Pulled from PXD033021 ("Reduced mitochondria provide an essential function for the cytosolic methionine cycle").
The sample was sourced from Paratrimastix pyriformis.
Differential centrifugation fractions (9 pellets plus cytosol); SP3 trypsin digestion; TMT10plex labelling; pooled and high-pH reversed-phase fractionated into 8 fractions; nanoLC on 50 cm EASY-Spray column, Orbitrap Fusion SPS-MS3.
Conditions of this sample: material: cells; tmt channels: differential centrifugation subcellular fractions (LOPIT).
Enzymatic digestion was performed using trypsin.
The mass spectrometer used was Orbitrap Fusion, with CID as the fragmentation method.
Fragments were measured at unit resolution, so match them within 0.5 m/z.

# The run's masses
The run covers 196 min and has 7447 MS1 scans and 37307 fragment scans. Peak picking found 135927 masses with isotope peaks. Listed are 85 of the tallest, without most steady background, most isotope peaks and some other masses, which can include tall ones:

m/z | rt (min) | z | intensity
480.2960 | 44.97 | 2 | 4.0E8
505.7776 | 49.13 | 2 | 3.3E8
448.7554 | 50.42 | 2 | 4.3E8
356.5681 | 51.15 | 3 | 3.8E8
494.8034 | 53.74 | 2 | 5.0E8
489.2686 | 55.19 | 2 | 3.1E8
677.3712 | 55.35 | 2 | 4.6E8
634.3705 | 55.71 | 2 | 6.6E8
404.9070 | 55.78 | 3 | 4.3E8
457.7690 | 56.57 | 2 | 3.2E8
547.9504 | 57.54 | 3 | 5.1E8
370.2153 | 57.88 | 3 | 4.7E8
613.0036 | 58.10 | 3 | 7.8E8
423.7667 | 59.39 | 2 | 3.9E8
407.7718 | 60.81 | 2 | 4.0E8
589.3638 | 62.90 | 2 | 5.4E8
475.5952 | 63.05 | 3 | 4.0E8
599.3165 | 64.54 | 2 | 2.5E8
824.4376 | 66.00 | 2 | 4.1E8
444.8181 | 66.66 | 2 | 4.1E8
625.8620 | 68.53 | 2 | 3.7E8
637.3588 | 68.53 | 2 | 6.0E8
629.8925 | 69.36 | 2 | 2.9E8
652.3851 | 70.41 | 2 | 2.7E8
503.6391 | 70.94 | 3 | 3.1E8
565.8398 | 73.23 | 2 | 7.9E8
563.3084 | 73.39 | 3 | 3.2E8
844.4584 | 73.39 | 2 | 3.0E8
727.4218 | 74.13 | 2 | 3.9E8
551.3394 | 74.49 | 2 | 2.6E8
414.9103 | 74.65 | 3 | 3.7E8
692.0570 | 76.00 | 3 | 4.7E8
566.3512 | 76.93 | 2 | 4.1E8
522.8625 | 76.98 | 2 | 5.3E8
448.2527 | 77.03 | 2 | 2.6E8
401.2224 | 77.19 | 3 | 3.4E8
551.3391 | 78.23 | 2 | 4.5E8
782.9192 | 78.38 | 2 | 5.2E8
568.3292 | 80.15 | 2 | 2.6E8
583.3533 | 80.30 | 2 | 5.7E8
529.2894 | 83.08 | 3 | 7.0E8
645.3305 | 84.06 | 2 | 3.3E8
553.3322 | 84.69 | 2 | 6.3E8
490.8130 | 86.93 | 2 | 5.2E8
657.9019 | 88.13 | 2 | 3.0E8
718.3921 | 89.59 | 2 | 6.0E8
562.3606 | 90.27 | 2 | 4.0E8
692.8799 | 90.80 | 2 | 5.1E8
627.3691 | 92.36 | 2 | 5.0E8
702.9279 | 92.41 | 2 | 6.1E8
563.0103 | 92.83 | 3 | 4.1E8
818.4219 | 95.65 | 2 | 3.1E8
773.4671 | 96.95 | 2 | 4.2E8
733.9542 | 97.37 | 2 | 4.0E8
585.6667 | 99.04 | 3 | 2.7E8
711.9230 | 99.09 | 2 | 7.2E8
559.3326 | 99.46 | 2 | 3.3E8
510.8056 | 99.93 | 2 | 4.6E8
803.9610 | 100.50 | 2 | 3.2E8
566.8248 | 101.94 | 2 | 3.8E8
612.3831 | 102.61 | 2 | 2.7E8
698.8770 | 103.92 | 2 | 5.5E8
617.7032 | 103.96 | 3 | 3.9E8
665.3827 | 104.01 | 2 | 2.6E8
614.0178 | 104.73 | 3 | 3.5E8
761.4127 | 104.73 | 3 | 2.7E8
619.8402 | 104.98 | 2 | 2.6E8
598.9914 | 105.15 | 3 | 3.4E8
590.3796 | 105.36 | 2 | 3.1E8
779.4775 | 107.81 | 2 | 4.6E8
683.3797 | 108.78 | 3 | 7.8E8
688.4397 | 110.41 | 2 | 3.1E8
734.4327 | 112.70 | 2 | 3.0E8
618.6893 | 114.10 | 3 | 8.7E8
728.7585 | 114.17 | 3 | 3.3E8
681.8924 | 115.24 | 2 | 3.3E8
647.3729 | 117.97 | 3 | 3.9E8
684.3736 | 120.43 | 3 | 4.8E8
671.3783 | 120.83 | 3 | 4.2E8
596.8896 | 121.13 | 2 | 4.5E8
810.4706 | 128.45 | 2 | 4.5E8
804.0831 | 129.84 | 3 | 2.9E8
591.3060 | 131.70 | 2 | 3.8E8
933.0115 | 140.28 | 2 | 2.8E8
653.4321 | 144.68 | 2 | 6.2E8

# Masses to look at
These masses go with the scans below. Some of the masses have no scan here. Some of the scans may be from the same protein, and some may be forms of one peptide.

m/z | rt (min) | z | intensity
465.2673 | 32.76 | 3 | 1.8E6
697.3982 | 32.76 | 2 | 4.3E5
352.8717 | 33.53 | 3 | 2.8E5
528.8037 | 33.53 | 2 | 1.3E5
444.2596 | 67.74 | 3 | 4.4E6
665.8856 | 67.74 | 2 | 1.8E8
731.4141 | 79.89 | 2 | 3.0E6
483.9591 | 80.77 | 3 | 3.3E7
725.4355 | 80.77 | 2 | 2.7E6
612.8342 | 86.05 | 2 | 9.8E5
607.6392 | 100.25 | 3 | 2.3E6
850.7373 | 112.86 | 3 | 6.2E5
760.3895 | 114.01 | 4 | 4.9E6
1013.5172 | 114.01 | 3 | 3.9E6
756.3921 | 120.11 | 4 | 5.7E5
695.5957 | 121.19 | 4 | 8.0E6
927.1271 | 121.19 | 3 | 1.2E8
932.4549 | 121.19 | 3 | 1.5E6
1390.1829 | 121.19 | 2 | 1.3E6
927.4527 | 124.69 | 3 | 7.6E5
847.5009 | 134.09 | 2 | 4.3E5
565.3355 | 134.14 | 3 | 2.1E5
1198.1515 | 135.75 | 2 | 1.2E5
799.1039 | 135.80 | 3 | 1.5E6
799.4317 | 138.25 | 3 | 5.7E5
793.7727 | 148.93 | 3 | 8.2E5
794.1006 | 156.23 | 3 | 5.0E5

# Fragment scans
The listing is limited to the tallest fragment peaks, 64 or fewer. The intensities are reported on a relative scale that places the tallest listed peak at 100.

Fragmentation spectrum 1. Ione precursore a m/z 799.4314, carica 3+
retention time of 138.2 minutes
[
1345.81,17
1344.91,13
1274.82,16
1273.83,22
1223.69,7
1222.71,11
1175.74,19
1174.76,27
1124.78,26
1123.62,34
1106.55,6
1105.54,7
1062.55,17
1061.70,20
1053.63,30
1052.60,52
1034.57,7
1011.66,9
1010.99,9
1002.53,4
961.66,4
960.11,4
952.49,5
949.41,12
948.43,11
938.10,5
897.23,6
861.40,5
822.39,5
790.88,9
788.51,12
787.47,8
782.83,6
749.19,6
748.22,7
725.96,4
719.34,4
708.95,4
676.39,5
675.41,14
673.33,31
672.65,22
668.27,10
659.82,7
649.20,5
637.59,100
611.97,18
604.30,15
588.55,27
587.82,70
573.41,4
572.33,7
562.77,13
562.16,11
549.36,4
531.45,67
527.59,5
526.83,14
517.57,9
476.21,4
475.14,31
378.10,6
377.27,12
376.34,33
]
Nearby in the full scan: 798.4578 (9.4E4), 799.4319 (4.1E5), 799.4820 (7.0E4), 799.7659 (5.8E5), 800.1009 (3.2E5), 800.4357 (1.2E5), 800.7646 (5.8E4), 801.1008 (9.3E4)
Top candidate: [TMT6plex]-AGTIFDNIIVAN[Deamidated]DM[Oxidation]AEVK[TMT6plex] (probable, 95%)
Protein: Calnexin 1 (PAPYR_8154, A0ABQ8UFE8)
Assignments:
376.34 y1
377.27 y1 iso1
526.83 y7(2+)
531.45 b8(2+)
572.33 b4
587.82 b9(2+)
611.97 y9(2+)
637.59 b10(2+)
668.27 y10(2+)
673.33 b11(2+)
675.41 y4
676.39 y4 iso1
822.39 y5
897.23 b15(2+)
948.43 b7
961.66 b16(2+)
1034.57 y7-H2O
1052.60 y7
1053.63 y7 iso1
1061.70 b8
1062.55 b8 iso1
1105.54 y8-H2O
1123.62 y8
1124.78 y8 iso1
1174.76 b9
1175.74 b9 iso1
1222.71 y9
1223.69 y9 iso1
1273.83 b10
1274.82 b10 iso1
1344.91 b11

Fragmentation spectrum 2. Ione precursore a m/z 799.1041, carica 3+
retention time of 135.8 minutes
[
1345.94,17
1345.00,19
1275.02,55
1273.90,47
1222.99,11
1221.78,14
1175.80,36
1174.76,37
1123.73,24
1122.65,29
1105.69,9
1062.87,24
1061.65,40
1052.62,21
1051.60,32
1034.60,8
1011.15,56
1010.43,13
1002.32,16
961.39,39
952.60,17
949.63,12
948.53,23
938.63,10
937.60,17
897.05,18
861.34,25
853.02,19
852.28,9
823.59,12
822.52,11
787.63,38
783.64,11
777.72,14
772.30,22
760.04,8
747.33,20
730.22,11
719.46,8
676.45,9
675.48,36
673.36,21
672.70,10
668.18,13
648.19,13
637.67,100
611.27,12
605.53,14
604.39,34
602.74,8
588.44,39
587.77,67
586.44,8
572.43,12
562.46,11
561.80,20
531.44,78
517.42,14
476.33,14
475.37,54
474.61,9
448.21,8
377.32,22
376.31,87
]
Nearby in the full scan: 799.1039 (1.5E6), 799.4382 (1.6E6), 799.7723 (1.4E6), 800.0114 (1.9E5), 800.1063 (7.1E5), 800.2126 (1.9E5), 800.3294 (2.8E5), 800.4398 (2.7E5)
Compared with scan 1, this peptide measures about 0.98 Da lighter. Recurring here: that scan's b9(2+), b10, b10(2+), b16(2+), y1, y4, y5 and y10(2+).
Top candidate: [TMT6plex]-AGTIFDNIIVANDM[Oxidation]AEVK[TMT6plex] (secure, 99%)
Protein: Calnexin 1 (PAPYR_8154, A0ABQ8UFE8)
Assignments:
376.31 y1
377.32 y1 iso1
475.37 y2
476.33 y2 iso1
561.80 y8(2+)
572.43 b4
586.44 y3-H2O
587.77 b9(2+)
604.39 y3
605.53 y3 iso1
611.27 y9(2+)
637.67 b10(2+)
668.18 y10(2+)
675.48 y4
676.45 y4 iso1
719.46 b5
730.22 b12(2+)
787.63 b13(2+)
822.52 y5
861.34 b14(2+)
937.60 y6
938.63 y6 iso1
948.53 b7
949.63 b7 iso1
961.39 b16(2+)
1034.60 y7-NH3
1051.60 y7
1052.62 y7 iso1
1061.65 b8
1122.65 y8
1123.73 y8 iso1
1174.76 b9
1221.78 y9
1273.90 b10

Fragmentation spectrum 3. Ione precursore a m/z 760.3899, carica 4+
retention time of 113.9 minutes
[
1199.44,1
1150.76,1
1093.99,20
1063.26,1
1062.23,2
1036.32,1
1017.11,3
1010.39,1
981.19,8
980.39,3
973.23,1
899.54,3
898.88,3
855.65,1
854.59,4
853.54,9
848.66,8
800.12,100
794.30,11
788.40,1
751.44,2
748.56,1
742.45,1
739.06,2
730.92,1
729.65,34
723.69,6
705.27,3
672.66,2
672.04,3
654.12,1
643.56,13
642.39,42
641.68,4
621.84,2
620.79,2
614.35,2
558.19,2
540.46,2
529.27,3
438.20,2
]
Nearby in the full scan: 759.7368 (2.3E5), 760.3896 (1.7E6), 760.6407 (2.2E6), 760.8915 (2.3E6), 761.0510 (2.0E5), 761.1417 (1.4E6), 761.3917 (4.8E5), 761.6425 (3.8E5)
Top candidate: [TMT6plex]-APMIPNPEYTPDDK[TMT6plex]LYLQDGM[Oxidation]R (probable, 90%)
Protein: Calnexin 1 (PAPYR_8154, A0ABQ8UFE8)
Assignments:
529.27 b3
540.46 b8(2+)
642.39 b4
643.56 b4 iso1
729.65 y16(3+)
800.12 y11(2+)
848.66 y12(2+)
853.54 b6
854.59 b6 iso1
898.88 y13(2+)
980.39 y14(2+)
1093.99 y16(2+)

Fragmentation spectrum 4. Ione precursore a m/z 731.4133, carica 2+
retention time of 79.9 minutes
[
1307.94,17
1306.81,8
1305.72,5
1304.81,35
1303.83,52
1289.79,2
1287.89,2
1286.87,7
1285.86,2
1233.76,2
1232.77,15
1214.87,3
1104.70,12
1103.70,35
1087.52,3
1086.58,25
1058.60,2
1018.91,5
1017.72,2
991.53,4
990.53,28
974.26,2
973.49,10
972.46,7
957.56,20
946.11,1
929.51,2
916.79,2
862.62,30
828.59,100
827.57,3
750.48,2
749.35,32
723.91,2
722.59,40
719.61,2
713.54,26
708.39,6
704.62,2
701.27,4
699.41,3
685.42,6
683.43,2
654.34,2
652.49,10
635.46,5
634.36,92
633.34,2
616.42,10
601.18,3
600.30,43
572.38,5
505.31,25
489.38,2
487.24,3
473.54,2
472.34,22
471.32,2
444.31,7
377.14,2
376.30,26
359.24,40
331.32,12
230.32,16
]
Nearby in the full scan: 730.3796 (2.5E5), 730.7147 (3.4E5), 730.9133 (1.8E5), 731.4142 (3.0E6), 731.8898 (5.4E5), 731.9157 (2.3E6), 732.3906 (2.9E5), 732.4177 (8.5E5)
Top candidate: [TMT6plex]-EIQIDEEK[TMT6plex] (secure, 99%)
Protein: Calnexin 1 (PAPYR_8154, A0ABQ8UFE8)
Assignments:
331.32 a1
359.24 b1
376.30 y1
377.14 y1 iso1
444.31 a2
472.34 b2
505.31 y2
572.38 a3
600.30 b3
601.18 b3 iso1
616.42 y3-H2O
634.36 y3
635.46 y3 iso1
685.42 a4
713.54 b4
722.59 precursor-H2O(2+)
749.35 y4
750.48 y4 iso1
828.59 b5
862.62 y5
929.51 a6
957.56 b6
972.46 y6-H2O
973.49 y6-NH3
990.53 y6
991.53 y6 iso1
1058.60 a7
1086.58 b7
1087.52 b7 iso1
1103.70 y7
1104.70 y7 iso1

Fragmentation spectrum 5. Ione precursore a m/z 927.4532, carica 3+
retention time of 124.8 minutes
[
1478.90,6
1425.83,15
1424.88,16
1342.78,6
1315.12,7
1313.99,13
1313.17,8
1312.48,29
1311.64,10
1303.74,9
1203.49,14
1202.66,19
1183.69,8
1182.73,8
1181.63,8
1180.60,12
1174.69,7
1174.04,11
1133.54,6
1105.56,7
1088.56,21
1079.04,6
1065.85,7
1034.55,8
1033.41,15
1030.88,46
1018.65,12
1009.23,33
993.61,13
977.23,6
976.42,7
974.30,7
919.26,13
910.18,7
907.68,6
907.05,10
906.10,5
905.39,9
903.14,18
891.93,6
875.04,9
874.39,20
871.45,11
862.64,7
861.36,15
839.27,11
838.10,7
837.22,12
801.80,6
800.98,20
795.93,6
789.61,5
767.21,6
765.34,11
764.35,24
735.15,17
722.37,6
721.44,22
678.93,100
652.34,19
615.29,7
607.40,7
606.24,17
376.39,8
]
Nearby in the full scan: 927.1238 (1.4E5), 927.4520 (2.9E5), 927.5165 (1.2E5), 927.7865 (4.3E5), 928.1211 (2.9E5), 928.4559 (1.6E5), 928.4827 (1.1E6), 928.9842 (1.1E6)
Top candidate: [TMT6plex]-FGGDDK[TMT6plex]YN[Deamidated]IMFGPDIC[Carbamidomethyl]GTGTR (probable, 95%)
Protein: Calnexin 1 (PAPYR_8154, A0ABQ8UFE8)
Assignments:
606.24 b4
607.40 b4 iso1
678.93 b8(2+)
721.44 b5
722.37 b5 iso1
764.35 y7
765.34 y7 iso1
800.98 b10(2+)
861.36 y8-H2O
874.39 b11(2+)
903.14 b12(2+)
976.42 y9
1009.23 b14(2+)
1030.88 y16(2+)
1033.41 y10
1034.55 y10 iso1
1065.85 b15(2+)
1079.04 y17-H2O(2+)
1174.04 y19(2+) or b17(2+)
1180.60 y11
1181.63 y11 iso1
1202.66 y20(2+)
1303.74 b20(2+)
1311.64 y12
1424.88 y13
1425.83 y13 iso1

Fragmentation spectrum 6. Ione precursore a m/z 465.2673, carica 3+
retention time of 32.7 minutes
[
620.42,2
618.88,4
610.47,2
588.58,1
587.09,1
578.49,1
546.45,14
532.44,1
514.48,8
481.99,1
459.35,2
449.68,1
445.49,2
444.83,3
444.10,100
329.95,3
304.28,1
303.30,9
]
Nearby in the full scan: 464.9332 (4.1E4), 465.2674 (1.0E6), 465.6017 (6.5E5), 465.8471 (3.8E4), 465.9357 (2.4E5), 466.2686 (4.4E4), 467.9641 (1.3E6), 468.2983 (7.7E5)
Top candidate: [TMT6plex]-K[TMT6plex]VM[Oxidation]EEQR (probable, 90%)
Protein: Calnexin 1 (PAPYR_8154, A0ABQ8UFE8)
Assignments:
303.30 y2
459.35 precursor-H2O(3+)
546.45 b5(2+)
610.47 b6(2+)

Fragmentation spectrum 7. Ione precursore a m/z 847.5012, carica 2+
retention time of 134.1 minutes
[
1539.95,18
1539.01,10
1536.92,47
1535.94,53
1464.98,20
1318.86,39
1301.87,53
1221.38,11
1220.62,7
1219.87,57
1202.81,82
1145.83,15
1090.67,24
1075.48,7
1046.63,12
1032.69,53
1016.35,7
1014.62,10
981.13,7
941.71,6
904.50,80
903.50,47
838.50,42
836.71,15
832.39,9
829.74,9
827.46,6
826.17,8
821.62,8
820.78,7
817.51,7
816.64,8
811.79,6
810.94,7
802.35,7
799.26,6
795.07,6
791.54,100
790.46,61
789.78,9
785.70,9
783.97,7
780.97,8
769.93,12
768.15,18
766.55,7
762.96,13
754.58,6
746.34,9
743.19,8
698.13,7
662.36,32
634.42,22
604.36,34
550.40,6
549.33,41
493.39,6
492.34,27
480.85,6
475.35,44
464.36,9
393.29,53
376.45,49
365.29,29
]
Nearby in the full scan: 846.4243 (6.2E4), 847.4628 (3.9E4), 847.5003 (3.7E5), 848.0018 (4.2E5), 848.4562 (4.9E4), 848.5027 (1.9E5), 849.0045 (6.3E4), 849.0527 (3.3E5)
Top candidate: [TMT6plex]-YVGIEIWQ[Deamidated]VK[TMT6plex] (secure, 99%)
Protein: Calnexin 1 (PAPYR_8154, A0ABQ8UFE8)
Assignments:
365.29 a1
376.45 y1
393.29 b1
464.36 a2
475.35 y2
492.34 b2
493.39 b2 iso1
549.33 b3
550.40 b3 iso1
604.36 y3
634.42 a4
662.36 b4
790.46 y4
791.54 b5
838.50 precursor-H2O(2+)
903.50 y5
904.50 b6
1014.62 y6-H2O
1032.69 y6
1090.67 b7
1145.83 y7
1202.81 y8
1219.87 b8
1301.87 y9
1318.86 b9

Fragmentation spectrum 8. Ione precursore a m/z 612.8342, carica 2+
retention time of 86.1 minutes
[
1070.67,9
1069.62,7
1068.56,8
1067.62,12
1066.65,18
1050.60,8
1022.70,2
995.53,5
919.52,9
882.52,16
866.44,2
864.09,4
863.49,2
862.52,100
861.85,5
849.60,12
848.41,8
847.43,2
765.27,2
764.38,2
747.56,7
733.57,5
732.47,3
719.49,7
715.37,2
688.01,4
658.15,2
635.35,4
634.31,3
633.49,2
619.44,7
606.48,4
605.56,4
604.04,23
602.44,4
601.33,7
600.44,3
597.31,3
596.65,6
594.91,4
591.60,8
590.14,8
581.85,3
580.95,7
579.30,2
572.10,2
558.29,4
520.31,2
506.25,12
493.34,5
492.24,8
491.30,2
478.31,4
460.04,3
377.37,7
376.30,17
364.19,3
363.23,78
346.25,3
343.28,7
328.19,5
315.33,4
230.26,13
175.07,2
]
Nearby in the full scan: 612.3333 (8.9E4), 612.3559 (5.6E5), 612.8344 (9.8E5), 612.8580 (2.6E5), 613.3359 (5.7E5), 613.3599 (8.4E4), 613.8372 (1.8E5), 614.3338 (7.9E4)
Top candidate: [TMT6plex]-LYLQDGMR (secure, 99%)
Protein: Calnexin 1 (PAPYR_8154, A0ABQ8UFE8)
Assignments:
175.07 y1
315.33 a1
343.28 b1
346.25 y3-NH3
363.23 y3
364.19 y3 iso1
506.25 b2
604.04 precursor-H2O(2+)
619.44 b3
747.56 b4
862.52 b5
863.49 b5 iso1
882.52 y7
919.52 b6
1050.60 b7

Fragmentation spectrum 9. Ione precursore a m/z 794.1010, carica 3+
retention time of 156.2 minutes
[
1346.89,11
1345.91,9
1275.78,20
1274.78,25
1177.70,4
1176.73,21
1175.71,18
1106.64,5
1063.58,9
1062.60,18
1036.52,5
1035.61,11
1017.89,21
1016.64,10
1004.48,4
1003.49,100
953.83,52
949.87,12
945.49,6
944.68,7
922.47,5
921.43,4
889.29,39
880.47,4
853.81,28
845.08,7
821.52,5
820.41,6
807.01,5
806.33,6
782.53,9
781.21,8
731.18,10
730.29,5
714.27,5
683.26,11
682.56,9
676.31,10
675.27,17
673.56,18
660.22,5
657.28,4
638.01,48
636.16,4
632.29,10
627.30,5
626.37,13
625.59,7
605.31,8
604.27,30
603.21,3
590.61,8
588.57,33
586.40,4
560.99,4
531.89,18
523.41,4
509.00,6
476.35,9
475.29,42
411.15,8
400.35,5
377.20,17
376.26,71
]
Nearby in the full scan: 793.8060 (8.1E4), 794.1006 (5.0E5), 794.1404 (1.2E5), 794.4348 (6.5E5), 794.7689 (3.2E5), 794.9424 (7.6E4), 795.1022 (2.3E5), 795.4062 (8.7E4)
Against scan 1, the neutral mass is about 15.99 Da lighter. Shared peaks include scan 1's b8(2+), b10(2+), b11(2+) and y1. Moved by the same mass, divided by the ion's charge: that scan's b15(2+) to 889.29, b16(2+) to 953.83.
Top candidate: [TMT6plex]-AGTIFDN[Deamidated]IIVANDMAEVK[TMT6plex] (probable, 90%)
Protein: Calnexin 1 (PAPYR_8154, A0ABQ8UFE8)
Assignments:
376.26 y1
377.20 y1 iso1
475.29 y2
476.35 y2 iso1
531.89 b8(2+)
586.40 y3-H2O
588.57 b9(2+)
604.27 y3
605.31 y3 iso1
638.01 b10(2+)
673.56 b11(2+)
853.81 b14(2+)
889.29 b15(2+)
921.43 y6
944.68 b16-H2O(2+)
953.83 b16(2+)
1003.49 b17(2+)
1035.61 y7
1036.52 y7 iso1
1062.60 b8
1063.58 b8 iso1
1106.64 y8
1175.71 b9
1274.78 b10
1275.78 b10 iso1
1345.91 b11

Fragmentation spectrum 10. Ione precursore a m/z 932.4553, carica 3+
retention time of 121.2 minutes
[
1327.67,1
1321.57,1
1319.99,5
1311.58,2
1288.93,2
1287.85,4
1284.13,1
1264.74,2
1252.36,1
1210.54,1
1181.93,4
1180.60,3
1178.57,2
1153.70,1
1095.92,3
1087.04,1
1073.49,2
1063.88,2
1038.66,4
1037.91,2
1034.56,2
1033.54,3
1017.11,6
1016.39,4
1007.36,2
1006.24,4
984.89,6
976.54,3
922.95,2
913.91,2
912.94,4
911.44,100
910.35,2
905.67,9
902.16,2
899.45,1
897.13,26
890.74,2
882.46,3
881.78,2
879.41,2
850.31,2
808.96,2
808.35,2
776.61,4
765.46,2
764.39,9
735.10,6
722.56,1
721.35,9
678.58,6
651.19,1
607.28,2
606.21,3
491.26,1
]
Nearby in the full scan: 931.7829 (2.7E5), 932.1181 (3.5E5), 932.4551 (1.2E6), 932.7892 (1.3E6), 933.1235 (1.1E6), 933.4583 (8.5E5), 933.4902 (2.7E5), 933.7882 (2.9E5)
Relative to scan 5, this peptide measures about 15.01 Da heavier. Shared peaks include that scan's b4, b5, b8(2+), y7, y9, y10 and y11. Moved by the same mass, divided by the ion's charge: scan 5's b10(2+) to 808.35.
Top candidate: [TMT6plex]-FGGDDK[TMT6plex]YNIM[Oxidation]FGPDIC[Carbamidomethyl]GTGTR (secure, 99%)
Protein: Calnexin 1 (PAPYR_8154, A0ABQ8UFE8)
Assignments:
606.21 b4
607.28 b4 iso1
678.58 b8(2+)
721.35 b5
735.10 b9(2+)
764.39 y7
765.46 y7 iso1
808.35 b10(2+)
976.54 y9
1033.54 y10
1034.56 y10 iso1
1180.60 y11

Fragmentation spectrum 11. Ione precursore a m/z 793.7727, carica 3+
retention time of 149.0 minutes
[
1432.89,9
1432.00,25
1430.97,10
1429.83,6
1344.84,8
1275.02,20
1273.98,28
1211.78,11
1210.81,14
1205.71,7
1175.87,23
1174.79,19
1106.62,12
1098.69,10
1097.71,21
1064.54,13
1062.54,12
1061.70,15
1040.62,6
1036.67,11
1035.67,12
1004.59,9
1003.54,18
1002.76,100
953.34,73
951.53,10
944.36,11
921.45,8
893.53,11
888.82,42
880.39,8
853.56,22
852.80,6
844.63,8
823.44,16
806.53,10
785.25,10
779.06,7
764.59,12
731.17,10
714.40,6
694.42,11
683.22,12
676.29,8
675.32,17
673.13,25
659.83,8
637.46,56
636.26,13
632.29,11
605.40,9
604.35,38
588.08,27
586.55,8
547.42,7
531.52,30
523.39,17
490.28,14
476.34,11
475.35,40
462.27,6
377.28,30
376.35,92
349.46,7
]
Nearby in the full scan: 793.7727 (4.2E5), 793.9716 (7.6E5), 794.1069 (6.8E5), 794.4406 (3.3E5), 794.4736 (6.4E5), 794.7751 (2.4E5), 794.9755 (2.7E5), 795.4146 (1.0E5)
Relative to scan 9, this peptide measures about 0.98 Da lighter. The peaks in common include scan 9's b15(2+), b16(2+), y1, y2, y3, y6, y7 and y8.
Top candidate: [TMT6plex]-AGTIFDNIIVANDMAEVK[TMT6plex] (secure, 99%)
Protein: Calnexin 1 (PAPYR_8154, A0ABQ8UFE8)
Assignments:
376.35 y1
377.28 y1 iso1
475.35 y2
476.34 y2 iso1
531.52 b8(2+)
586.55 y3-H2O
588.08 b9(2+)
604.35 y3
605.40 y3 iso1
637.46 b10(2+)
659.83 y10(2+)
673.13 b11(2+)
675.32 y4
676.29 y4 iso1
806.53 y5
888.82 b15(2+)
921.45 y6
944.36 b16-H2O(2+)
953.34 b16(2+)
1002.76 b17(2+)
1035.67 y7
1061.70 b8
1062.54 b8 iso1
1106.62 y8
1174.79 b9
1205.71 y9
1273.98 b10
1275.02 b10 iso1
1344.84 b11
1432.00 y11
1432.89 y11 iso1

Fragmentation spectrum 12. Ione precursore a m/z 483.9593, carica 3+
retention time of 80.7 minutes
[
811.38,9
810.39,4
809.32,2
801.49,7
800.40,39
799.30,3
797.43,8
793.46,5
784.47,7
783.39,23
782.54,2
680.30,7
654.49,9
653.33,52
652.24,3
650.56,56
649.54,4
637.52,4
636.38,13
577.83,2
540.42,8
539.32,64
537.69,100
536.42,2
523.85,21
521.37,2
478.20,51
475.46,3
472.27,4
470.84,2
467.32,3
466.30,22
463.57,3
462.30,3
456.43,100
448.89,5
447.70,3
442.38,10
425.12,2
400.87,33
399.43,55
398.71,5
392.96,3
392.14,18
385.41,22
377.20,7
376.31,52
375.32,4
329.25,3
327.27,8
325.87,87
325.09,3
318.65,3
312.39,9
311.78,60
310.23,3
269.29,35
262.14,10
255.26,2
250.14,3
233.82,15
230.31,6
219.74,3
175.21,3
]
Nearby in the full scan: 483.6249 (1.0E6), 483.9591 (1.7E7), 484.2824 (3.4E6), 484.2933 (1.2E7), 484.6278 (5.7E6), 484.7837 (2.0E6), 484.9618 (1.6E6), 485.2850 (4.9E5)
Top candidate: [TMT6plex]-VHAIFNYK[TMT6plex] (secure, 99%)
Protein: Calnexin 1 (PAPYR_8154, A0ABQ8UFE8)
Assignments:
233.82 b2(2+)
269.29 b3(2+)
325.87 b4(2+)
327.27 y3(2+)
329.25 b1
376.31 y1
377.20 y1 iso1
399.43 b5(2+)
400.87 y4(2+)
456.43 b6(2+)
466.30 b2
467.32 b2 iso1
478.20 precursor-H2O(3+)
521.37 y2-H2O
537.69 b7(2+)
539.32 y2
540.42 y2 iso1
636.38 y3-NH3
637.52 y3-NH3 iso1
650.56 b4
653.33 y3
654.49 y3 iso1
783.39 y4-NH3
784.47 y4-NH3 iso1
797.43 b5
800.40 y4
801.49 y4 iso1

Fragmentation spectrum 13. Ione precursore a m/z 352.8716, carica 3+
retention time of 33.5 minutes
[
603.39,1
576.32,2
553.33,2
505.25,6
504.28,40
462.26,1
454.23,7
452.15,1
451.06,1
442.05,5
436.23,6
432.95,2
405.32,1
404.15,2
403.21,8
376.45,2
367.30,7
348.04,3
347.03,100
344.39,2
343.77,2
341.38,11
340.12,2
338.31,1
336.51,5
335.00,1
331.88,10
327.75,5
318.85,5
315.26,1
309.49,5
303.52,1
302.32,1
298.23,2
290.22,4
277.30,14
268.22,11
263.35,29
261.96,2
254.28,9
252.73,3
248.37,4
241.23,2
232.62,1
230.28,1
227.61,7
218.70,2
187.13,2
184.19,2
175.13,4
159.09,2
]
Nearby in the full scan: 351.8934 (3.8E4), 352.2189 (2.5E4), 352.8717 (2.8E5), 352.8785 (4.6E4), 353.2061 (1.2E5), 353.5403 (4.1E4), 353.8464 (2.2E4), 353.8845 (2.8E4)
Top candidate: [TMT6plex]-HSVTIDR (secure, 99%)
Protein: Calnexin 1 (PAPYR_8154, A0ABQ8UFE8)
Assignments:
175.13 y1
227.61 b2(2+)
252.73 y4(2+)
268.22 b3-H2O(2+)
277.30 b3(2+)
290.22 y2
327.75 b4(2+)
347.03 precursor-H2O(3+)
367.30 b1
403.21 y3
404.15 y3 iso1
436.23 b2-H2O
454.23 b2
504.28 y4
505.25 y4 iso1
553.33 b3

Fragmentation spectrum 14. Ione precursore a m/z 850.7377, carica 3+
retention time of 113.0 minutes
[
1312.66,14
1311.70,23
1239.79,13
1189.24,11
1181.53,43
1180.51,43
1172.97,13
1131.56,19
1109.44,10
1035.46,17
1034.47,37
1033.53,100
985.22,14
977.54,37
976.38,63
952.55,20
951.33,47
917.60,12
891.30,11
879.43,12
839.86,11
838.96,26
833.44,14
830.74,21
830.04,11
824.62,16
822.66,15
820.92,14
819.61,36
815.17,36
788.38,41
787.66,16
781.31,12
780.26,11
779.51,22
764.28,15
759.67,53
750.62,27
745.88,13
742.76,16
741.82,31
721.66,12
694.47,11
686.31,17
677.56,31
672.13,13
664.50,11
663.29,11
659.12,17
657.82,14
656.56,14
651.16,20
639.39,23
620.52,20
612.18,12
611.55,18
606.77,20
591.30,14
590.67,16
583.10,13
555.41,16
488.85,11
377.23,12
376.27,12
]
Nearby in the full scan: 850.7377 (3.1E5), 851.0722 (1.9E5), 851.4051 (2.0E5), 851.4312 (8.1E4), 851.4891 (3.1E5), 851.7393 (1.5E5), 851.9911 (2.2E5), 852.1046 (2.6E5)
Compared with scan 5, the neutral mass is about 230.15 Da lighter. Recurring here: that scan's y7, y9, y10, y11 and y12. Shifted by that mass, divided by the ion's charge: scan 5's b11(2+) to 759.67.
Top candidate: FGGDDK[TMT6plex]YNIMFGPDIC[Carbamidomethyl]GTGTR (probable, 90%)
Protein: Calnexin 1 (PAPYR_8154, A0ABQ8UFE8)
Assignments:
377.23 b4
488.85 y9(2+)
590.67 y11(2+)
620.52 b9(2+)
651.16 y6
656.56 y12(2+)
759.67 b11(2+)
764.28 y7
879.43 y8
976.38 y9
977.54 y9 iso1
1033.53 y10
1034.47 y10 iso1
1109.44 b18(2+) or b8-NH3
1180.51 y11
1239.79 b9
1311.70 y12
1312.66 y12 iso1

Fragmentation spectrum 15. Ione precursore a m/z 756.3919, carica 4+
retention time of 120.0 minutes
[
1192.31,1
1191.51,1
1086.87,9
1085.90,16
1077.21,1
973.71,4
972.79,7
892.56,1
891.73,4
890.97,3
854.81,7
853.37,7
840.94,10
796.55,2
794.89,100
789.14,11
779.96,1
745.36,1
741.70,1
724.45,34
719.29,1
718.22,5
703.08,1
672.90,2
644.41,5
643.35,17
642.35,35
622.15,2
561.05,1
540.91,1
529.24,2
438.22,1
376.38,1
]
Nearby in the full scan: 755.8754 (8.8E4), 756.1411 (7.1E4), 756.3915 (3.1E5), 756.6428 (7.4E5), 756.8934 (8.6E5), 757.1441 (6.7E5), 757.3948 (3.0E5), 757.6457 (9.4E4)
Compared with scan 3, this peptide measures about 15.99 Da lighter. Shared peaks include scan 3's b3, b4 and b6. Shifted by that mass, divided by the ion's charge: that scan's y13(2+) to 890.97, y14(2+) to 972.79, y16(2+) to 1085.90, y16(3+) to 724.45.
Top candidate: [TMT6plex]-APMIPNPEYTPDDK[TMT6plex]LYLQDGMR (probable, 90%)
Protein: Calnexin 1 (PAPYR_8154, A0ABQ8UFE8)
Assignments:
529.24 b3
642.35 b4
643.35 b4 iso1
724.45 y16(3+)
794.89 y18(3+)
853.37 b6
890.97 y13(2+)
972.79 y14(2+)
1085.90 y16(2+)

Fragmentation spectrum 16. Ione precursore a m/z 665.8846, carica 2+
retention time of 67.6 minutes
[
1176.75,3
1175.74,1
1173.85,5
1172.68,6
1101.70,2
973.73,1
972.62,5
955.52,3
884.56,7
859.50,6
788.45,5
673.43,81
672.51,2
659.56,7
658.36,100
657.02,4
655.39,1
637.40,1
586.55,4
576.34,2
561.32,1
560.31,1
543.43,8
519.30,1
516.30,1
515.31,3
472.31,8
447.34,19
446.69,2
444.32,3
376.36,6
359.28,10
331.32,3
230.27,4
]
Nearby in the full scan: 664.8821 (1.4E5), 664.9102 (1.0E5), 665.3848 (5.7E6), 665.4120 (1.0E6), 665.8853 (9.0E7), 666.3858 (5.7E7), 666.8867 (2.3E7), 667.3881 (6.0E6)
Top candidate: [TMT6plex]-EIADPEAK[TMT6plex] (secure, 99%)
Protein: Calnexin 1 (PAPYR_8154, A0ABQ8UFE8)
Assignments:
331.32 a1
359.28 b1
376.36 y1
444.32 a2
447.34 y2
472.31 b2
515.31 a3
543.43 b3
576.34 y3
655.39 y4-H2O
657.02 precursor-H2O(2+)
658.36 b4
673.43 y4
788.45 y5
859.50 y6
884.56 b6
972.62 y7
973.73 y7 iso1

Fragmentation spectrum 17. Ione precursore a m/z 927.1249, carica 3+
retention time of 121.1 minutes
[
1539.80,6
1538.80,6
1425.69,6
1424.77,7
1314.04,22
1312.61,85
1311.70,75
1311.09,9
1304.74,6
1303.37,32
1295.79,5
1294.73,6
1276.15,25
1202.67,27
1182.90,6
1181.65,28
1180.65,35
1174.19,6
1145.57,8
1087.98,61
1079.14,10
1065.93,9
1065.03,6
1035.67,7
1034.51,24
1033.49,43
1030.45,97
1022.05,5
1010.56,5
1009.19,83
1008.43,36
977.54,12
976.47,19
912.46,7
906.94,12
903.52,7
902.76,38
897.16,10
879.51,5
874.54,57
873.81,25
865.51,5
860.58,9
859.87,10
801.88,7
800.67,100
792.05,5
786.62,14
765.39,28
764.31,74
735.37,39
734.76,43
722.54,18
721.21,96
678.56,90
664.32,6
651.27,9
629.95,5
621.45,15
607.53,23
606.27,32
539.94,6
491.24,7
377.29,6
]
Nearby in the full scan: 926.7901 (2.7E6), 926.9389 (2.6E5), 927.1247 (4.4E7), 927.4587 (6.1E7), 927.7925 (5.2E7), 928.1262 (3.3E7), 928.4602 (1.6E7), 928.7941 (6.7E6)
Compared with scan 14, this peptide measures about 229.16 Da heavier. The peaks in common include scan 14's y6, y7, y8, y9, y10, y11 and y12. Moved by the same mass, divided by the ion's charge: that scan's b4 to 606.27, b9(2+) to 734.76, b11(2+) to 873.81.
Top candidate: [TMT6plex]-FGGDDK[TMT6plex]YNIMFGPDIC[Carbamidomethyl]GTGTR (secure, 99%)
Protein: Calnexin 1 (PAPYR_8154, A0ABQ8UFE8)
Assignments:
377.29 b1
539.94 b6(2+)
606.27 b4
621.45 b7(2+)
651.27 y6
678.56 b8(2+)
721.21 b5
734.76 b9(2+)
764.31 y7
765.39 y7 iso1
800.67 b10(2+)
873.81 b11(2+)
879.51 y8
902.76 b12(2+)
976.47 y9
977.54 y9 iso1
1008.43 b14(2+)
1030.45 y16(2+)
1033.49 y10
1034.51 y10 iso1
1065.03 b15(2+)
1087.98 y17(2+)
1180.65 y11
1181.65 y11 iso1
1303.37 b20(2+)
1311.70 y12
1424.77 y13
1425.69 y13 iso1
1538.80 y14
1539.80 y14 iso1

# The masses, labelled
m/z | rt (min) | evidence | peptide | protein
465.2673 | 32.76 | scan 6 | [TMT6plex]-K[TMT6plex]VM[Oxidation]EEQR | Calnexin 1 (A0ABQ8UFE8)
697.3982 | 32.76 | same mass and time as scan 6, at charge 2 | [TMT6plex]-K[TMT6plex]VM[Oxidation]EEQR | Calnexin 1 (A0ABQ8UFE8)
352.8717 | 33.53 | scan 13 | [TMT6plex]-HSVTIDR | Calnexin 1 (A0ABQ8UFE8)
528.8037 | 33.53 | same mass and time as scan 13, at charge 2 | [TMT6plex]-HSVTIDR | Calnexin 1 (A0ABQ8UFE8)
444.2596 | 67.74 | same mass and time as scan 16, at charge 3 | [TMT6plex]-EIADPEAK[TMT6plex] | Calnexin 1 (A0ABQ8UFE8)
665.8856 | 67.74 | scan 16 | [TMT6plex]-EIADPEAK[TMT6plex] | Calnexin 1 (A0ABQ8UFE8)
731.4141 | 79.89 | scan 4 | [TMT6plex]-EIQIDEEK[TMT6plex] | Calnexin 1 (A0ABQ8UFE8)
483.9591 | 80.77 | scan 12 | [TMT6plex]-VHAIFNYK[TMT6plex] | Calnexin 1 (A0ABQ8UFE8)
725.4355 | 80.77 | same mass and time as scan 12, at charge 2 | [TMT6plex]-VHAIFNYK[TMT6plex] | Calnexin 1 (A0ABQ8UFE8)
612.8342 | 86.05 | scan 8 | [TMT6plex]-LYLQDGMR | Calnexin 1 (A0ABQ8UFE8)
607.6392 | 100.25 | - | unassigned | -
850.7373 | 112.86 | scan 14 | FGGDDK[TMT6plex]YNIMFGPDIC[Carbamidomethyl]GTGTR | Calnexin 1 (A0ABQ8UFE8)
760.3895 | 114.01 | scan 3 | [TMT6plex]-APMIPNPEYTPDDK[TMT6plex]LYLQDGM[Oxidation]R | Calnexin 1 (A0ABQ8UFE8)
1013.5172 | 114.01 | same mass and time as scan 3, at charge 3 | [TMT6plex]-APMIPNPEYTPDDK[TMT6plex]LYLQDGM[Oxidation]R | Calnexin 1 (A0ABQ8UFE8)
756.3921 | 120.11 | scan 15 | [TMT6plex]-APMIPNPEYTPDDK[TMT6plex]LYLQDGMR | Calnexin 1 (A0ABQ8UFE8)
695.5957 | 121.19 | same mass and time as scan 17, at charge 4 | [TMT6plex]-FGGDDK[TMT6plex]YNIMFGPDIC[Carbamidomethyl]GTGTR | Calnexin 1 (A0ABQ8UFE8)
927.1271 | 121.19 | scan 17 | [TMT6plex]-FGGDDK[TMT6plex]YNIMFGPDIC[Carbamidomethyl]GTGTR | Calnexin 1 (A0ABQ8UFE8)
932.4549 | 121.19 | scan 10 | [TMT6plex]-FGGDDK[TMT6plex]YNIM[Oxidation]FGPDIC[Carbamidomethyl]GTGTR | Calnexin 1 (A0ABQ8UFE8)
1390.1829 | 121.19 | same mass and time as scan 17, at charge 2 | [TMT6plex]-FGGDDK[TMT6plex]YNIMFGPDIC[Carbamidomethyl]GTGTR | Calnexin 1 (A0ABQ8UFE8)
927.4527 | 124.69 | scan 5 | [TMT6plex]-FGGDDK[TMT6plex]YN[Deamidated]IMFGPDIC[Carbamidomethyl]GTGTR | Calnexin 1 (A0ABQ8UFE8)
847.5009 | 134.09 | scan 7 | [TMT6plex]-YVGIEIWQ[Deamidated]VK[TMT6plex] | Calnexin 1 (A0ABQ8UFE8)
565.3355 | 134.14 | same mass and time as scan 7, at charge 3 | [TMT6plex]-YVGIEIWQ[Deamidated]VK[TMT6plex] | Calnexin 1 (A0ABQ8UFE8)
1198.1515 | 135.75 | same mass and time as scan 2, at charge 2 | [TMT6plex]-AGTIFDNIIVANDM[Oxidation]AEVK[TMT6plex] | Calnexin 1 (A0ABQ8UFE8)
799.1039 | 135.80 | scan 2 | [TMT6plex]-AGTIFDNIIVANDM[Oxidation]AEVK[TMT6plex] | Calnexin 1 (A0ABQ8UFE8)
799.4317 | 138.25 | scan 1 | [TMT6plex]-AGTIFDNIIVAN[Deamidated]DM[Oxidation]AEVK[TMT6plex] | Calnexin 1 (A0ABQ8UFE8)
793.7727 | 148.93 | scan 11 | [TMT6plex]-AGTIFDNIIVANDMAEVK[TMT6plex] | Calnexin 1 (A0ABQ8UFE8)
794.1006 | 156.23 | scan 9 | [TMT6plex]-AGTIFDN[Deamidated]IIVANDMAEVK[TMT6plex] | Calnexin 1 (A0ABQ8UFE8)

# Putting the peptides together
- Scans 1, 2, 3, 4, 5, 6, 7, 8, 9, 10, 11, 12, 13, 14, 15, 16 and 17: 10 peptides of Calnexin 1 (PAPYR_8154, A0ABQ8UFE8). These scans cover residues 161-181, 183-190, 222-229, 246-253, 330-379, 413-419 and 609-615 of its 877 residues.